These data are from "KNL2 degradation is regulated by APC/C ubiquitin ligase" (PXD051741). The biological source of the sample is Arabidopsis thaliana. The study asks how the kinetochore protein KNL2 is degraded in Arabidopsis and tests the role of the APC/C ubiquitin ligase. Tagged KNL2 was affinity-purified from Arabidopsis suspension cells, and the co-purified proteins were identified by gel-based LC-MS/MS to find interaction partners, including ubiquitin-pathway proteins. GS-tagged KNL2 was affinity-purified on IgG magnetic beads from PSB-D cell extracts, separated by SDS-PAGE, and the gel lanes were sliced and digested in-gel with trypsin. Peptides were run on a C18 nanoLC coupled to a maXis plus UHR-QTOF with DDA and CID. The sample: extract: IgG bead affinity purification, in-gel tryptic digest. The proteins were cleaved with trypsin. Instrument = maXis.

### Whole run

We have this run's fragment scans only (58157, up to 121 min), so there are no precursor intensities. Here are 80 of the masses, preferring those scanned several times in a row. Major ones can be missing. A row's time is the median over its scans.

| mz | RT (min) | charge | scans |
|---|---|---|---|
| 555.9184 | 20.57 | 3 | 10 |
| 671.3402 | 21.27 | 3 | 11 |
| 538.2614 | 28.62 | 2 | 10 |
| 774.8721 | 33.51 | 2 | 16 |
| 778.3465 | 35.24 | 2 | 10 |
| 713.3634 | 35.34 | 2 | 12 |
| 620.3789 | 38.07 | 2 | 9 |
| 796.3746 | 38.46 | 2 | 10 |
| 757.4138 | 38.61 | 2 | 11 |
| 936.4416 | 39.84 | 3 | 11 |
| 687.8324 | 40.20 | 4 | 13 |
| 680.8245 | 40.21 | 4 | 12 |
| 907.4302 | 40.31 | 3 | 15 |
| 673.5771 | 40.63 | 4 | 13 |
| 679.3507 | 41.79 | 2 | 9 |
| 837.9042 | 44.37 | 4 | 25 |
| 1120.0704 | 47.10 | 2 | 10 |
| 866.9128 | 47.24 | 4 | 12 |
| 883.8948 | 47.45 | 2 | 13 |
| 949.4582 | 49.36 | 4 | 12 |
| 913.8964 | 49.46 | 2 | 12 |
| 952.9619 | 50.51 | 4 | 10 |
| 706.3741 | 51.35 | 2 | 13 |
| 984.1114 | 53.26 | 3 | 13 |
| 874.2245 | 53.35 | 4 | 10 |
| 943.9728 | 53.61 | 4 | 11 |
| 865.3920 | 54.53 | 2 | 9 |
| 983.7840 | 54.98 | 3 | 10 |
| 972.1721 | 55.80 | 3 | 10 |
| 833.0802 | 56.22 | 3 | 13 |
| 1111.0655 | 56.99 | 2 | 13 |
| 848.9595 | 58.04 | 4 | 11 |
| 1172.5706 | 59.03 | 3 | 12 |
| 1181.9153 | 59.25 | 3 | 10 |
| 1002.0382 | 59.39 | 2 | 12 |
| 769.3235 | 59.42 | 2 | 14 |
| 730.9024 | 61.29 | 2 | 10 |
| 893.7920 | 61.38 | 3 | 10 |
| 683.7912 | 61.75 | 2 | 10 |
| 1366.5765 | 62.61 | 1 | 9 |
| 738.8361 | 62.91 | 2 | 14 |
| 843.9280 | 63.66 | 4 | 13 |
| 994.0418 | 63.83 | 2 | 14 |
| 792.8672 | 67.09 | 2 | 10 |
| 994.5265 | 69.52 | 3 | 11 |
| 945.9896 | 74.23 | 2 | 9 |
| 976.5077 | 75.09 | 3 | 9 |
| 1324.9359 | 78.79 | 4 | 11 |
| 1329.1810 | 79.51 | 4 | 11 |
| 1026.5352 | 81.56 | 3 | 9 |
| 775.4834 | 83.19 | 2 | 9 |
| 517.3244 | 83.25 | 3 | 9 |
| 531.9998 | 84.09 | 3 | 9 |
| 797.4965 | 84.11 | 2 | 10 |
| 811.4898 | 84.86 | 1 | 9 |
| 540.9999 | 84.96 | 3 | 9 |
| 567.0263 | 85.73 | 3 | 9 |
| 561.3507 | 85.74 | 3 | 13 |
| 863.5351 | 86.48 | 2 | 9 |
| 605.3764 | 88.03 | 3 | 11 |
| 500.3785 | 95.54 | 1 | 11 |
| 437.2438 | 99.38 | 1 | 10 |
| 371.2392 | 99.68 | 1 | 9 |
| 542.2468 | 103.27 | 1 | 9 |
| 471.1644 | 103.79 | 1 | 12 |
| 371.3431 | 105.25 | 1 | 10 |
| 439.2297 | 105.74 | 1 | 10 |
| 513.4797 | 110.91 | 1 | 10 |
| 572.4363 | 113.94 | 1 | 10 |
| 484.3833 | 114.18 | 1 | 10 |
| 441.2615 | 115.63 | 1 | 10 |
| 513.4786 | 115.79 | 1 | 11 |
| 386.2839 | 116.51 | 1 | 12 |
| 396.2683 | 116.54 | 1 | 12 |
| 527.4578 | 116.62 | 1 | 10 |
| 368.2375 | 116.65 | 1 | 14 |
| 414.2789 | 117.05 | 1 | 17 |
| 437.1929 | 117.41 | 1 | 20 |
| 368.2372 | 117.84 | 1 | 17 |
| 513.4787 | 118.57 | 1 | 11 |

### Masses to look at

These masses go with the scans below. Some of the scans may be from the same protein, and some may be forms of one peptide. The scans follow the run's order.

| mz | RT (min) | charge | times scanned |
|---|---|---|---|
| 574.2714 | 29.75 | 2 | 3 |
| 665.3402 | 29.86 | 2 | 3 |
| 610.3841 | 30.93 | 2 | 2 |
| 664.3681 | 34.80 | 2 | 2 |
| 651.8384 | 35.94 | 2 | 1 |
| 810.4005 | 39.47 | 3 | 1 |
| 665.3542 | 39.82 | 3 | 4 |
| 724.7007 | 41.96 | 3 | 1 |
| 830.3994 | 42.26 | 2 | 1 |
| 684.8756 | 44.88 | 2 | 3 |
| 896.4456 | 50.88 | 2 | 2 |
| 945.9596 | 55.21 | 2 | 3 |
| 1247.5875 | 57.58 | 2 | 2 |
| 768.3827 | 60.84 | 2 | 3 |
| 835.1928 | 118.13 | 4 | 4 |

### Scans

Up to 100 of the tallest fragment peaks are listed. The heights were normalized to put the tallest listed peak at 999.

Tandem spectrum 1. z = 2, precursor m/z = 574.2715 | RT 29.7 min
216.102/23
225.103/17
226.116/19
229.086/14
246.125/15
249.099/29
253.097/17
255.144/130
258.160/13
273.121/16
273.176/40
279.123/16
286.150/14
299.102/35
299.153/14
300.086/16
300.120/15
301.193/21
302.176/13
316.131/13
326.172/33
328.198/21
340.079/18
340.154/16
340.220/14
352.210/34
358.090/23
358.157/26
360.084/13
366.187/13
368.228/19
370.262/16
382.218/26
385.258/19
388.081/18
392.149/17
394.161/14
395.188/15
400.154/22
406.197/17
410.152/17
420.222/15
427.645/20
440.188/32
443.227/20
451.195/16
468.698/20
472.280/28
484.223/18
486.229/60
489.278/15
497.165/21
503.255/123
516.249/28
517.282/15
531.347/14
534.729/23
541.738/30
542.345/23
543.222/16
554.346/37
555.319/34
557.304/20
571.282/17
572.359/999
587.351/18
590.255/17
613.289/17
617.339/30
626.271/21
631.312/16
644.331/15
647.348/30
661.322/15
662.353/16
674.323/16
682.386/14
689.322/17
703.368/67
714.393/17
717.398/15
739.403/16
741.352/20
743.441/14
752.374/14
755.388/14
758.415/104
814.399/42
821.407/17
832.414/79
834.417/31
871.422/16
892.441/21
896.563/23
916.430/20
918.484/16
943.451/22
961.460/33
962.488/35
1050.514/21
Peak assignments:
* 316.13 = b(2)
* 406.20 = y(4)
* 486.23 = y(5)-NH3
* 503.26 = y(5)
* 703.37 = y(7)
* 814.40 = y(8)-H2O
* 832.41 = y(8)
* 943.45 = y(9)-H2O
* 961.46 = y(9)
Assignment: WEESLPSGSR
How sure: high
Other possibilities: none in contention
Source protein: Nuclear pore complex protein NUP1 (NUP1, Q9CAF4)

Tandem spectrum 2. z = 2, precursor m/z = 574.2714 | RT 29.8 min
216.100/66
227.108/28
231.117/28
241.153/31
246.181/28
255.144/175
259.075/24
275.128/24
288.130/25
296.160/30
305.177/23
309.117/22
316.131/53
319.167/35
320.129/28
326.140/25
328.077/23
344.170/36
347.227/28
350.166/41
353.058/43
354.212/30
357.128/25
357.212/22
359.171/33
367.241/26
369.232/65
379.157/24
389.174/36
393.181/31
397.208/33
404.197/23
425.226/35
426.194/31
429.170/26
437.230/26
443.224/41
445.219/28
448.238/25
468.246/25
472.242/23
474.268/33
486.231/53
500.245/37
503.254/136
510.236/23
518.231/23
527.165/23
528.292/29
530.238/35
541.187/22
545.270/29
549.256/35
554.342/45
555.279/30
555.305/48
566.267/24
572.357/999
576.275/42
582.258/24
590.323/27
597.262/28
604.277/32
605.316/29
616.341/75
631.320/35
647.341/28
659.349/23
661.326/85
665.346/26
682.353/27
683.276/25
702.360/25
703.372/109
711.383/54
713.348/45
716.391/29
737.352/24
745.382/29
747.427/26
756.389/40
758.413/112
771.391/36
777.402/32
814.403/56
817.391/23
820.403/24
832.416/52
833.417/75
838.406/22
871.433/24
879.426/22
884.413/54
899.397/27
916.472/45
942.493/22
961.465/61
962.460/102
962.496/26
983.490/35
The same precursor as scan 1 and at about the same time. The peaks in common include scan 1's b(2), y(5), y(7), y(8) and y(9).
Peak assignments:
* 288.13 = a(2)
* 316.13 = b(2)
* 319.17 = y(3)
* 389.17 = y(4)-NH3
* 486.23 = y(5)-NH3
* 503.25 = y(5)
* 616.34 = y(6)
* 703.37 = y(7)
* 814.40 = y(8)-H2O
* 832.42 = y(8)
* 961.47 = y(9)
Assignment: WEESLPSGSR
How sure: high
Other possibilities: none in contention
Source protein: Nuclear pore complex protein NUP1 (NUP1, Q9CAF4)

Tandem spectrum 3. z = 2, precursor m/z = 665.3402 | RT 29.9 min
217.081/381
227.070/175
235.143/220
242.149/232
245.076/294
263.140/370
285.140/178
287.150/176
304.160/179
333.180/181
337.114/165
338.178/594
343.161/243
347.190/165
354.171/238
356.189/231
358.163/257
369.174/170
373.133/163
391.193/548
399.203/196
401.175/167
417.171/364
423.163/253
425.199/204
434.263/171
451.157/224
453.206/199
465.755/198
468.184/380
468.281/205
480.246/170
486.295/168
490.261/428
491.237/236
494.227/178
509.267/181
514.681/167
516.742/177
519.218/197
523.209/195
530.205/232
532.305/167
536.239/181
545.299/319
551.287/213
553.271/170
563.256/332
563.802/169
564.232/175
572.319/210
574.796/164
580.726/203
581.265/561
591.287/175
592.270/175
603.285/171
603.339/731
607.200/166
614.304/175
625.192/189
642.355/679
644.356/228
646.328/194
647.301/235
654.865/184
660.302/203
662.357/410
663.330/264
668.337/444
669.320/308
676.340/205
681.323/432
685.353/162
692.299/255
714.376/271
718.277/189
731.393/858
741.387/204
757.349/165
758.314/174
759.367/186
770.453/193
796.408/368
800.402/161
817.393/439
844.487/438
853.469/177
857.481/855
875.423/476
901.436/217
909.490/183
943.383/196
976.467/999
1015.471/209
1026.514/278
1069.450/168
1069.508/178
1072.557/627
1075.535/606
Peak assignments:
* 304.16 = y(2)
* 391.19 = y(3)
* 468.18 = b(4)-H2O
* 490.26 = y(4)
* 581.27 = b(5)-H2O
* 603.34 = y(5)
* 714.38 = y(6)-NH3
* 731.39 = y(6)
* 844.49 = y(7)
* 1026.51 = b(9)
* 1072.56 = y(9)
Assignment: EQNNLQLVSER
How sure: very high
Other possibilities: none in contention
Source protein: Lysine-specific demethylase JMJ14 (JMJ14, Q8GUI6)

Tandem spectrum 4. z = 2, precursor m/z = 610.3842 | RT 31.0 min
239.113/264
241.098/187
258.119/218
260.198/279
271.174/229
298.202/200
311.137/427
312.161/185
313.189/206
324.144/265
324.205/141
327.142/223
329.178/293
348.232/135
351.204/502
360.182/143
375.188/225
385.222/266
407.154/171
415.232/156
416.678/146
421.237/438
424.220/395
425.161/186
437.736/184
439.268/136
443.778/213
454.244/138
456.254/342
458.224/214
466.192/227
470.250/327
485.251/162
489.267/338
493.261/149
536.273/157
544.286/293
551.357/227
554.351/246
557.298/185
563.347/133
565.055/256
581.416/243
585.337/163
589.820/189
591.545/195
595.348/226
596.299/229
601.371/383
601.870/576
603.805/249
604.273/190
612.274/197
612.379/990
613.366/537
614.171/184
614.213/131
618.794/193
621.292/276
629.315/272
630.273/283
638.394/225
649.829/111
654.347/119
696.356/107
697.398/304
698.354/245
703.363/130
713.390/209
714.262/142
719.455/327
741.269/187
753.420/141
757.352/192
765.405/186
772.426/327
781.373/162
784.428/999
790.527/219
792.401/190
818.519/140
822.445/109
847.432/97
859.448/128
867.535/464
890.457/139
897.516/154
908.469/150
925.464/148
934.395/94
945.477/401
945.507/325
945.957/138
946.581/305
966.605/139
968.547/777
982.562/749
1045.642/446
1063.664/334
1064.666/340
Peak assignments:
* 385.22 = y(4)-NH3
* 601.37 = parent-H2O²⁺
* 601.87 = parent-NH3²⁺
* 719.46 = b(7)
* 790.53 = a(8)
* 818.52 = b(8)
* 867.54 = y(9)
* 946.58 = b(10)
* 966.61 = y(10)
* 1045.64 = b(11)
* 1063.66 = y(11)
* 1064.67 = y(11) 13C
Assignment: RPVGPLVVAGVR
How sure: high
Other possibilities: none in contention
Source protein: Transducin/WD40 repeat-like superfamily protein (TWD40-2, F4KIH8)

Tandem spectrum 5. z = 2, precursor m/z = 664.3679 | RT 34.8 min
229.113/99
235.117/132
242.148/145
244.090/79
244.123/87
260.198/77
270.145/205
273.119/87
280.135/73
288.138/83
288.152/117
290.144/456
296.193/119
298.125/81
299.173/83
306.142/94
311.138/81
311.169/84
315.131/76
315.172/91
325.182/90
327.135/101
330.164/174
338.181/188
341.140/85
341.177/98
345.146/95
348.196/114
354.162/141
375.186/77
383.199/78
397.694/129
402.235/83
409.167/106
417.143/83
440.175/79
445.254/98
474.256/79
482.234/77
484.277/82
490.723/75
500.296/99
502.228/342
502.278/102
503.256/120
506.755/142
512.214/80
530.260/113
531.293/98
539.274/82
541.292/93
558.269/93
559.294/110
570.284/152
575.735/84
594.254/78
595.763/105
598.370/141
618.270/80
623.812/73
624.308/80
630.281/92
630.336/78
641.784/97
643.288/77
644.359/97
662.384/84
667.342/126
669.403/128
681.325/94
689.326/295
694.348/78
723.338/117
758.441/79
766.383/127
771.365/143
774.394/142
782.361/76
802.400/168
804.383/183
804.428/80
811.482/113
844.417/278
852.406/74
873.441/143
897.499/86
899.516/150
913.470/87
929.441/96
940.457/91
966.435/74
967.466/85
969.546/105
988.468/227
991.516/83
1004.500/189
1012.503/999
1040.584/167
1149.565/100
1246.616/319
Peak assignments:
* 270.15 = b(3)-H2O
* 288.15 = b(3)
* 341.18 = b(4)-H2O
* 570.28 = b(7)-H2O
* 598.37 = y(5)
* 669.40 = y(6)
* 811.48 = y(8)
* 969.55 = y(10)
* 1040.58 = y(11)
Assignment: STVAASAAAVINPR
How sure: high
Other possibilities: none in contention
Source protein: Ubiquitin-activating enzyme E1 1 (UBA1, P93028)

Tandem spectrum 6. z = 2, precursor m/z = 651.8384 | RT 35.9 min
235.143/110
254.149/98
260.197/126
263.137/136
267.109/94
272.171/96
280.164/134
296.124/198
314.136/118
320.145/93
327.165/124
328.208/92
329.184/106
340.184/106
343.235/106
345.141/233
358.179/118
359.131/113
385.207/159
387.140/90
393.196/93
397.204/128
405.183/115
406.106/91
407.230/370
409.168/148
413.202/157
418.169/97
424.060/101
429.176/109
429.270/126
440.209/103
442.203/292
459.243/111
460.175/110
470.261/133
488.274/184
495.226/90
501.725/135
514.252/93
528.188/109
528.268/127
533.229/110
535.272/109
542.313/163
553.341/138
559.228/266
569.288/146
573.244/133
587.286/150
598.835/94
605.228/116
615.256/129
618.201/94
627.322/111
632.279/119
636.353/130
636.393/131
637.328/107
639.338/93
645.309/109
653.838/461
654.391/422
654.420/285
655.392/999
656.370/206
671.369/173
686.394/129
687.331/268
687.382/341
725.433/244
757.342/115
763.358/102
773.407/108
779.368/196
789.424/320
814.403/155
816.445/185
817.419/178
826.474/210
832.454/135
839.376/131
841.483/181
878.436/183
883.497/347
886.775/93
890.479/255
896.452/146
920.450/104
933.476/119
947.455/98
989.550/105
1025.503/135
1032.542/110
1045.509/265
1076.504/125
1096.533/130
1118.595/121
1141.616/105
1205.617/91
Peak assignments:
* 296.12 = b(3)-H2O
* 314.14 = b(3)
* 385.21 = a(4)
* 413.20 = b(4)
* 514.25 = b(5)
* 725.43 = y(7)-CH4SO
* 789.42 = y(7)
* 890.48 = y(8)
* 989.55 = y(9)
* 1118.60 = y(10)
* 1141.62 = y(11)-CH4SO
* 1205.62 = y(11)
Assignment: PSEVTPSM[Oxidation]LGLR
How sure: moderate
Other possibilities: none in contention
Source protein: Nuclear pore complex protein NUP1 (NUP1, Q9CAF4), if the peptide is right

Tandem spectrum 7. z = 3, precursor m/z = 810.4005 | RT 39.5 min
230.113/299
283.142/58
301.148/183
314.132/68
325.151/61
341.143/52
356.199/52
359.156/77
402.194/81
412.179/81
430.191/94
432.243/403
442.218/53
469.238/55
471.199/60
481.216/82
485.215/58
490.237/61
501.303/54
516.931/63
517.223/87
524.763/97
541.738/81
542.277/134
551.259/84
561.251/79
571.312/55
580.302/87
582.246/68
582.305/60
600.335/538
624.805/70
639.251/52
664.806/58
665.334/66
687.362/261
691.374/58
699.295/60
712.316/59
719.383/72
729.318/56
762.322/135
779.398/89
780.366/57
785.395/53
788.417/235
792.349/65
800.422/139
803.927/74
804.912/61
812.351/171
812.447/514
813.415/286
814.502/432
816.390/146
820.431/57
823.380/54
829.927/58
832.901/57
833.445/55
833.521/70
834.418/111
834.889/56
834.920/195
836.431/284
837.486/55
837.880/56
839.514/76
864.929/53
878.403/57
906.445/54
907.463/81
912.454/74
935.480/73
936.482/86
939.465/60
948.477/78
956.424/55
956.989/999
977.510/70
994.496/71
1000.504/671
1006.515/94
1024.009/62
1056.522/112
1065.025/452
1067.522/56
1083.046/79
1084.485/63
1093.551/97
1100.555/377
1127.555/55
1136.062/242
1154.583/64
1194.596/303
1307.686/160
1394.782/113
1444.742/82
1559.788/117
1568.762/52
Peak assignments:
* 230.11 = b(3)
* 283.14 = b(4)-H2O
* 301.15 = b(4)
* 314.13 = internal ESP
* 359.16 = internal AAES
* 402.19 = a(5)
* 412.18 = b(5)-H2O
* 430.19 = b(5)
* 432.24 = y(4)
* 469.24 = internal PSAVN
* 517.22 = b(6)
* 600.34 = y(6)
* 687.36 = y(7)
* 788.42 = y(8)
* 935.48 = y(9)
* 936.48 = y(9) 13C
* 948.48 = y(19)-NH3²⁺
* 956.99 = y(19)²⁺
* 1000.50 = y(20)²⁺
* 1006.52 = y(10)
* 1056.52 = y(21)-NH3²⁺
* 1065.03 = y(21)²⁺
* 1093.55 = y(11)
* 1127.56 = y(23)-NH3²⁺
* 1136.06 = y(23)²⁺
* 1194.60 = y(12)
* 1307.69 = y(13)
* 1444.74 = y(14)
Assignment: SAAAESPSAVNHLTSAFTSPAPSTK
How sure: very high
Other possibilities: none in contention
Source protein: Transducin/WD40 repeat-like superfamily protein (TWD40-2, F4KIH8)

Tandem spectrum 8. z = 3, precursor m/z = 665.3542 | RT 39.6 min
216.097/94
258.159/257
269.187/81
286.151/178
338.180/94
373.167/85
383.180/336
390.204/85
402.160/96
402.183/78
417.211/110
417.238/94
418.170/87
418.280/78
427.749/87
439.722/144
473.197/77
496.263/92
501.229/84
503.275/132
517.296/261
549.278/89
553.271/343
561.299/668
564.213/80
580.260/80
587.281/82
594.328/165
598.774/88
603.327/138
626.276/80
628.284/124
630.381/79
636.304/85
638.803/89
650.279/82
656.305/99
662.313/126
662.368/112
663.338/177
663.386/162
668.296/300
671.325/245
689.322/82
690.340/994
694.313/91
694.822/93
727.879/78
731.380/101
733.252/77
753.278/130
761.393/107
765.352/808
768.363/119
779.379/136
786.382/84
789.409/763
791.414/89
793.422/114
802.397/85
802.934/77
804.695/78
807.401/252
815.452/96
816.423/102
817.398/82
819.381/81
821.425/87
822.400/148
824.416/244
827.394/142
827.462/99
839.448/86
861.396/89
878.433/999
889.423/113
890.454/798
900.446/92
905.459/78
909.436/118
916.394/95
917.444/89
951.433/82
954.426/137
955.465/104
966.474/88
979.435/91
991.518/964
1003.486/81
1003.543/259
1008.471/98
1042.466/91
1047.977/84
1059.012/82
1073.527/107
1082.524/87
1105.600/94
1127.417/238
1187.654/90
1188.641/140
Peak assignments:
* 402.16 = internal EGSQ
* 417.24 = y(4)
* 439.72 = b(9)²⁺
* 496.26 = b(10)²⁺
* 561.30 = y(6)
* 594.33 = y(12)²⁺
* 603.33 = b(12)²⁺
* 690.34 = y(7)
* 694.31 = b(7)
* 789.41 = y(8)
* 807.40 = b(8)
* 878.43 = b(9)
* 890.45 = y(9)
* 991.52 = b(10)
* 1003.54 = y(10)
* 1187.65 = y(12)
Assignment: AVAEHGELALITVEGSQAAK
How sure: high
Other possibilities: none in contention
Source protein: Transducin/WD40 repeat-like superfamily protein (TWD40-2, F4KIH8)

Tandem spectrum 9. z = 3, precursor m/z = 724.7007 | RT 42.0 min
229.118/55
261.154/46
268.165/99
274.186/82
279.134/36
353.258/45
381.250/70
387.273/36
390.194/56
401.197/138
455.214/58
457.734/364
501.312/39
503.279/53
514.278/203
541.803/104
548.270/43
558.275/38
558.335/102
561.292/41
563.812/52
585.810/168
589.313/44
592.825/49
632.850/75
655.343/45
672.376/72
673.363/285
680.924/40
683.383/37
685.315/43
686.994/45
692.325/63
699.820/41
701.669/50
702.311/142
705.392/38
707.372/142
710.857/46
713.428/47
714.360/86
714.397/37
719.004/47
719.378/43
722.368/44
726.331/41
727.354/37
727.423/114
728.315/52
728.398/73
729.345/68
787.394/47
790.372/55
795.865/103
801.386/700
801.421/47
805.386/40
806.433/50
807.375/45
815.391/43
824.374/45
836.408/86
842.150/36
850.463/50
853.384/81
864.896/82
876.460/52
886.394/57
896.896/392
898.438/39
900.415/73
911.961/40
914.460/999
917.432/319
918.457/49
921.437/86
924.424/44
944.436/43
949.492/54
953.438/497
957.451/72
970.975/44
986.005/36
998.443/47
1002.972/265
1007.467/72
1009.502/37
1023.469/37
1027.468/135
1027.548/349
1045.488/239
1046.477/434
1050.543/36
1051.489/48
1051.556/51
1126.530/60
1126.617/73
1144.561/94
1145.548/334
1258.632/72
Peak assignments:
* 274.19 = y(2)
* 387.27 = y(3)
* 401.20 = b(7)²⁺
* 455.21 = internal PEEV
* 457.73 = b(8)²⁺
* 501.31 = y(4)
* 514.28 = b(9)²⁺
* 558.34 = y(5)
* 563.81 = b(10)²⁺
* 655.34 = y(6)-NH3
* 672.38 = y(6)
* 702.31 = b(6)
* 801.39 = b(7)
* 801.42 = y(7)
* 850.46 = b(8)-CH4SO
* 898.44 = y(8)-H2O
* 914.46 = b(8)
* 1027.47 = y(9)-H2O
* 1027.55 = b(9)
* 1045.49 = y(9)
* 1126.62 = b(10)
* 1144.56 = y(10)
Assignment: M[Oxidation]AKPEEVLIVEDENGNIVR via the M+1 peak
How sure: high
Other possibilities: none in contention
Source protein: Protein EXPORTIN 1A (XPO1, Q9SMV6)

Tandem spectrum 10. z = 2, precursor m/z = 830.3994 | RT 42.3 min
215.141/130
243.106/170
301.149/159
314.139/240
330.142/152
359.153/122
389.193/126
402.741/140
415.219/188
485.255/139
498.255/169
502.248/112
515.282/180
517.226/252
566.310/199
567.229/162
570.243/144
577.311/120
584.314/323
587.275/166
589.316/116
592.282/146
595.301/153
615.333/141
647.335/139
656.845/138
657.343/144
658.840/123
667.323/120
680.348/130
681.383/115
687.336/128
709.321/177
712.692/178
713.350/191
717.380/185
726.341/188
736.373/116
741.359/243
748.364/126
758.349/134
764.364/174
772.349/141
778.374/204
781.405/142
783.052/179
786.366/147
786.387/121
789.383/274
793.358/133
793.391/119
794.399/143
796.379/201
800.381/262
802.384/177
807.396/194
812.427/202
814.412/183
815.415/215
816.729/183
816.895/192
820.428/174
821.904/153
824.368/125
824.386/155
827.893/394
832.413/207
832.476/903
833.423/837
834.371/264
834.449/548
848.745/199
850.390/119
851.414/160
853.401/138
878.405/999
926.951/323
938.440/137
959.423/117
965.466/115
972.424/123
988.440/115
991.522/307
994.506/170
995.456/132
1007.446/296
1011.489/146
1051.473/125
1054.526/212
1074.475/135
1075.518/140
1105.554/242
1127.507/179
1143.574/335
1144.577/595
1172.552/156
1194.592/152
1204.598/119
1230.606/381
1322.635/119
Peak assignments:
* 301.15 = b(4)
* 517.23 = b(6)
* 772.35 = b(9)
* 778.37 = y(16)-NH3²⁺
* 789.38 = y(7)
* 853.40 = b(10)-H2O
* 1143.57 = y(11)
* 1230.61 = y(12)
Assignment: SAAAESPSAVNHLTSAF
How sure: low
Other possibilities: none in contention
Source protein: Transducin/WD40 repeat-like superfamily protein (TWD40-2, F4KIH8), if the peptide is right

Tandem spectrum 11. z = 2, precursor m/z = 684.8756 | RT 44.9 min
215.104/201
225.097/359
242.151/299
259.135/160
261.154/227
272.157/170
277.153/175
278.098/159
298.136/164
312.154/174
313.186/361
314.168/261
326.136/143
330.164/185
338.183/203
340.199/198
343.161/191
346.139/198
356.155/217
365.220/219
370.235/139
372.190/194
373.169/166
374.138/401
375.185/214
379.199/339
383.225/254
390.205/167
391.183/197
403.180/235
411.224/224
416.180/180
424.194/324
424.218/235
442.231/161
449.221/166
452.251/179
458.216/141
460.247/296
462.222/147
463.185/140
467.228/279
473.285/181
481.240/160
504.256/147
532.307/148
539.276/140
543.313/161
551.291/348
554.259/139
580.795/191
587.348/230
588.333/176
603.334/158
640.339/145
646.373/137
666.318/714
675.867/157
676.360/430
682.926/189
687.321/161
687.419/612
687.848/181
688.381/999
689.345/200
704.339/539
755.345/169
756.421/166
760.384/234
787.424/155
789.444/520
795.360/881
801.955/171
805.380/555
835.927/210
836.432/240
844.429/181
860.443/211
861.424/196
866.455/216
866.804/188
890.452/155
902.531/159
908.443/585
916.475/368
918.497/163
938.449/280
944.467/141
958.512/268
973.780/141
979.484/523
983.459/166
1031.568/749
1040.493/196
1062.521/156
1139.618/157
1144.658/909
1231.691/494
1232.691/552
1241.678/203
Peak assignments:
* 225.10 = b(2)
* 338.18 = b(3)
* 449.22 = b(4)-H2O
* 467.23 = b(4)
* 675.87 = parent-H2O²⁺
* 676.36 = y(6)
* 789.44 = y(7)
* 902.53 = y(8)
* 1031.57 = y(9)
* 1144.66 = y(10)
* 1231.69 = y(11)
* 1232.69 = y(11) 13C
Assignment: HSLEILSELATR
How sure: very high
Other possibilities: none in contention
Source protein: SH3 domain-containing protein (TASH3, F4IL68)
Likely interfering peptide: EDFALEDGATFR, 2+, precursor 685.81. Ions: b(4) 463.19, y(5) 551.29, y(6) 666.32, y(7) 795.36, y(8) 908.44, y(9) 979.48

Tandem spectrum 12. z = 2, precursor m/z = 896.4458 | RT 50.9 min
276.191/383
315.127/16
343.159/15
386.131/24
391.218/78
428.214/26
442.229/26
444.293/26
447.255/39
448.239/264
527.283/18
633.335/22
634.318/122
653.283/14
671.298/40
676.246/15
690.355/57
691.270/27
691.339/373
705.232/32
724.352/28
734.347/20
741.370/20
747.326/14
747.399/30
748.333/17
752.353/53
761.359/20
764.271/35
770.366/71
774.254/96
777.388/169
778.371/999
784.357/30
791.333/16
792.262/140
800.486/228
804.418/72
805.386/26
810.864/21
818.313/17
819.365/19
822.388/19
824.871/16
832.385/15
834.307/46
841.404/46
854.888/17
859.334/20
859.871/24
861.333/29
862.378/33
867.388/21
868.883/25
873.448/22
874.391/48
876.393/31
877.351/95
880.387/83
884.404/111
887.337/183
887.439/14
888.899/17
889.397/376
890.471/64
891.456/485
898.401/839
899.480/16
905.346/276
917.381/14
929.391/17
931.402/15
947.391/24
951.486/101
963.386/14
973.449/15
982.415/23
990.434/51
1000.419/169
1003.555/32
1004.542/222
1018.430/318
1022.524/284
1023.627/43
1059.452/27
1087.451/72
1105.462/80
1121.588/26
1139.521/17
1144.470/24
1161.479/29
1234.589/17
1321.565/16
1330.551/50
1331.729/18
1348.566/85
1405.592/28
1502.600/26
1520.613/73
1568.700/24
Peak assignments:
* 386.13 = b(5)-H2O
* 444.29 = y(4)
* 653.28 = b(8)-H2O
* 671.30 = b(8)
* 747.40 = y(7)
* 752.35 = b(9)-H2O
* 770.37 = b(9)
* 804.42 = y(8)
* 841.40 = b(10)
* 887.44 = parent-H2O²⁺
* 951.49 = y(9)
* 1022.52 = y(10)
* 1121.59 = y(11)
* 1331.73 = y(13)
Assignment: SSGGDGPLVAFGSTDGVIR
How sure: high
Other possibilities: none in contention
Source protein: Transducin/WD40 repeat-like superfamily protein (TWD40-2, F4KIH8)

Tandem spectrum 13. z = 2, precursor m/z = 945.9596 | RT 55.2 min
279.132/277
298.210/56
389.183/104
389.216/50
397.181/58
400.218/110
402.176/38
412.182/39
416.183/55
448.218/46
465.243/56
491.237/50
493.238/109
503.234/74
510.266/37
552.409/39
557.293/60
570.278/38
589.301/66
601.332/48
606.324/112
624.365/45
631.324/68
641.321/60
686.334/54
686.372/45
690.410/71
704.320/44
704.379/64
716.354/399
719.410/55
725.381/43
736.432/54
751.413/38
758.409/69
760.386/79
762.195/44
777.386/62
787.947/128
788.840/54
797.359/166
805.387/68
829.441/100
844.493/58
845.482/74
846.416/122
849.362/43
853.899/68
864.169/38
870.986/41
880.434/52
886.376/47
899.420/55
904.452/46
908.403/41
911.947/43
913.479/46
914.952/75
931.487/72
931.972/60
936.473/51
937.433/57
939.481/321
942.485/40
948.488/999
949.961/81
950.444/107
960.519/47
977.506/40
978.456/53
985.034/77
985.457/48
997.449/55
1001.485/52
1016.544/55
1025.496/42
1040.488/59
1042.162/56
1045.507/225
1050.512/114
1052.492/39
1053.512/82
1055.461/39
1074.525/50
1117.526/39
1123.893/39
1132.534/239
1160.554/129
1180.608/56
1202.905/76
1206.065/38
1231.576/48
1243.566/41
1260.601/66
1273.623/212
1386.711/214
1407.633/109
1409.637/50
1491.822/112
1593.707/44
Peak assignments:
* 298.21 = b(3)
* 631.32 = b(5)
* 686.37 = y(6)-H2O
* 704.32 = y(12)²⁺
* 704.38 = y(6)
* 788.84 = y(13)-NH3²⁺
* 797.36 = y(13)²⁺
* 846.42 = b(7)
* 853.90 = y(14)²⁺
* 937.43 = parent-NH3²⁺
* 1040.49 = b(9)-H2O
* 1045.51 = y(9)
* 1132.53 = y(10)
* 1243.57 = y(11)-NH3
* 1260.60 = y(11)
* 1407.63 = y(12)
* 1593.71 = y(13)
Assignment: ALIWM[Oxidation]QSPDESLDELK
How sure: high
Other possibilities: none in contention
Source protein: SH3 domain-containing protein (TASH3, F4IL68)

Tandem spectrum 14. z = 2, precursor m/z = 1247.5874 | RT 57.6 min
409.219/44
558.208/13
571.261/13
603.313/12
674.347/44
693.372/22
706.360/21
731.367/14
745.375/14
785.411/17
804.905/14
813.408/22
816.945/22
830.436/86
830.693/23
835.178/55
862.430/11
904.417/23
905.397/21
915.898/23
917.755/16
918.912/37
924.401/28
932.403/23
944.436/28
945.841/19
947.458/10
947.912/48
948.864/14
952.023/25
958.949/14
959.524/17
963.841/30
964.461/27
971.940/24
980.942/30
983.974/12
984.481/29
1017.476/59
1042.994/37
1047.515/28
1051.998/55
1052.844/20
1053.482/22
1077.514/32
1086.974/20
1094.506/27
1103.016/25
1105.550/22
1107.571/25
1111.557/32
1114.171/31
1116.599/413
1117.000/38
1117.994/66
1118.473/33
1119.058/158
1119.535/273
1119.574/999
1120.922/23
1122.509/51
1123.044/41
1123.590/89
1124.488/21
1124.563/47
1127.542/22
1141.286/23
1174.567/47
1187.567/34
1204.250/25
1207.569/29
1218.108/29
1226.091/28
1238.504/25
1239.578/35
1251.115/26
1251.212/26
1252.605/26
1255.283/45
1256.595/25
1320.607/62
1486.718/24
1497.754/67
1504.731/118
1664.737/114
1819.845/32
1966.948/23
Peak assignments:
* 409.22 = y(3)
* 603.31 = b(5)
* 674.35 = b(6)
* 731.37 = b(7)
* 813.41 = b(8)-NH3
* 830.44 = b(8)
* 1174.57 = b(12)
* 1320.61 = y(11)
* 1664.74 = y(15)
Assignment: VNEFIAGVGTDAPDVEEENVFSR
How sure: moderate
Other possibilities: none in contention
Source protein: SH3 domain-containing protein (TASH3, F4IL68), if the peptide is right

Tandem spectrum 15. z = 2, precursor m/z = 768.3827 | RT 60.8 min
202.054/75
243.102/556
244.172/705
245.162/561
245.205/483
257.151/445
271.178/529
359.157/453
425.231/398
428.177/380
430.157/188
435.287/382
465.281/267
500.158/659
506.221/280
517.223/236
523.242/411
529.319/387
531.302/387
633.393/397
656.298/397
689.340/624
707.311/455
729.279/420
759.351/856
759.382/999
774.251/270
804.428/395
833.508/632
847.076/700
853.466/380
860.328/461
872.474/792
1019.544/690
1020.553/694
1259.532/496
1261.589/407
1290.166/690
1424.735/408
Peak assignments:
* 359.16 = b(4)
* 428.18 = b(5)-H2O
* 517.22 = b(6)
* 759.38 = y(7)
* 872.47 = y(8)
* 1019.54 = y(9)
* 1020.55 = y(9) 13C
Assignment: TDAASAFLASLEDPK
How sure: high
Other possibilities: none in contention
Source protein: Transducin/WD40 repeat-like superfamily protein (TWD40-2, F4KIH8)

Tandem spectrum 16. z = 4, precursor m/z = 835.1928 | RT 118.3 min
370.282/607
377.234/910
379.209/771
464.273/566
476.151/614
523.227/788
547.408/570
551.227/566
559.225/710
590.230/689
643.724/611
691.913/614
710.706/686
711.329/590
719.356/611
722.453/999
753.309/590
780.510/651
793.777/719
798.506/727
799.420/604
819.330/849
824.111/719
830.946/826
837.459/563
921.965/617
Peak assignments: none made
Assignment: none found

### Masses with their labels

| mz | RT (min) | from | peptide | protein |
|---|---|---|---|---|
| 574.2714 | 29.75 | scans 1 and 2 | WEESLPSGSR | NUP1 |
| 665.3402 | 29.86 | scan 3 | EQNNLQLVSER | JMJ14 |
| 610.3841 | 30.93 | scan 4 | RPVGPLVVAGVR | TWD40-2 |
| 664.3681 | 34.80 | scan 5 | STVAASAAAVINPR | UBA1 |
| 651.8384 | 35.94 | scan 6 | PSEVTPSM[Oxidation]LGLR (uncertain) | NUP1, if the peptide is right |
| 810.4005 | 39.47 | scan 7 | SAAAESPSAVNHLTSAFTSPAPSTK | TWD40-2 |
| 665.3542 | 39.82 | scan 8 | AVAEHGELALITVEGSQAAK | TWD40-2 |
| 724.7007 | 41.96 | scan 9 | M[Oxidation]AKPEEVLIVEDENGNIVR via the M+1 peak | XPO1 |
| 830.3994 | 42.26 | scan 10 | SAAAESPSAVNHLTSAF (only a guess) | TWD40-2, if the peptide is right |
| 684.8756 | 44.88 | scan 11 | HSLEILSELATR | TASH3 |
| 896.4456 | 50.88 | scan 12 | SSGGDGPLVAFGSTDGVIR | TWD40-2 |
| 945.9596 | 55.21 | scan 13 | ALIWM[Oxidation]QSPDESLDELK | TASH3 |
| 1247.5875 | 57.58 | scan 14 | VNEFIAGVGTDAPDVEEENVFSR (uncertain) | TASH3, if the peptide is right |
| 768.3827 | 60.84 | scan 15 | TDAASAFLASLEDPK | TWD40-2 |
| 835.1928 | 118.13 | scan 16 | unknown | - |

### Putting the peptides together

- Scans 4, 7, 8, 12 and 15: 5 peptides of Transducin/WD40 repeat-like superfamily protein (TWD40-2, F4KIH8). These scans cover residues 107-131, 176-194, 775-794, 865-876 and 1146-1160 of its 1377 residues. Scan 10 may belong here too.
- Scans 11 and 13: 2 peptides of SH3 domain-containing protein (TASH3, F4IL68). These scans cover residues 325-336 and 583-598 of its 1198 residues. Scan 14 may belong here too.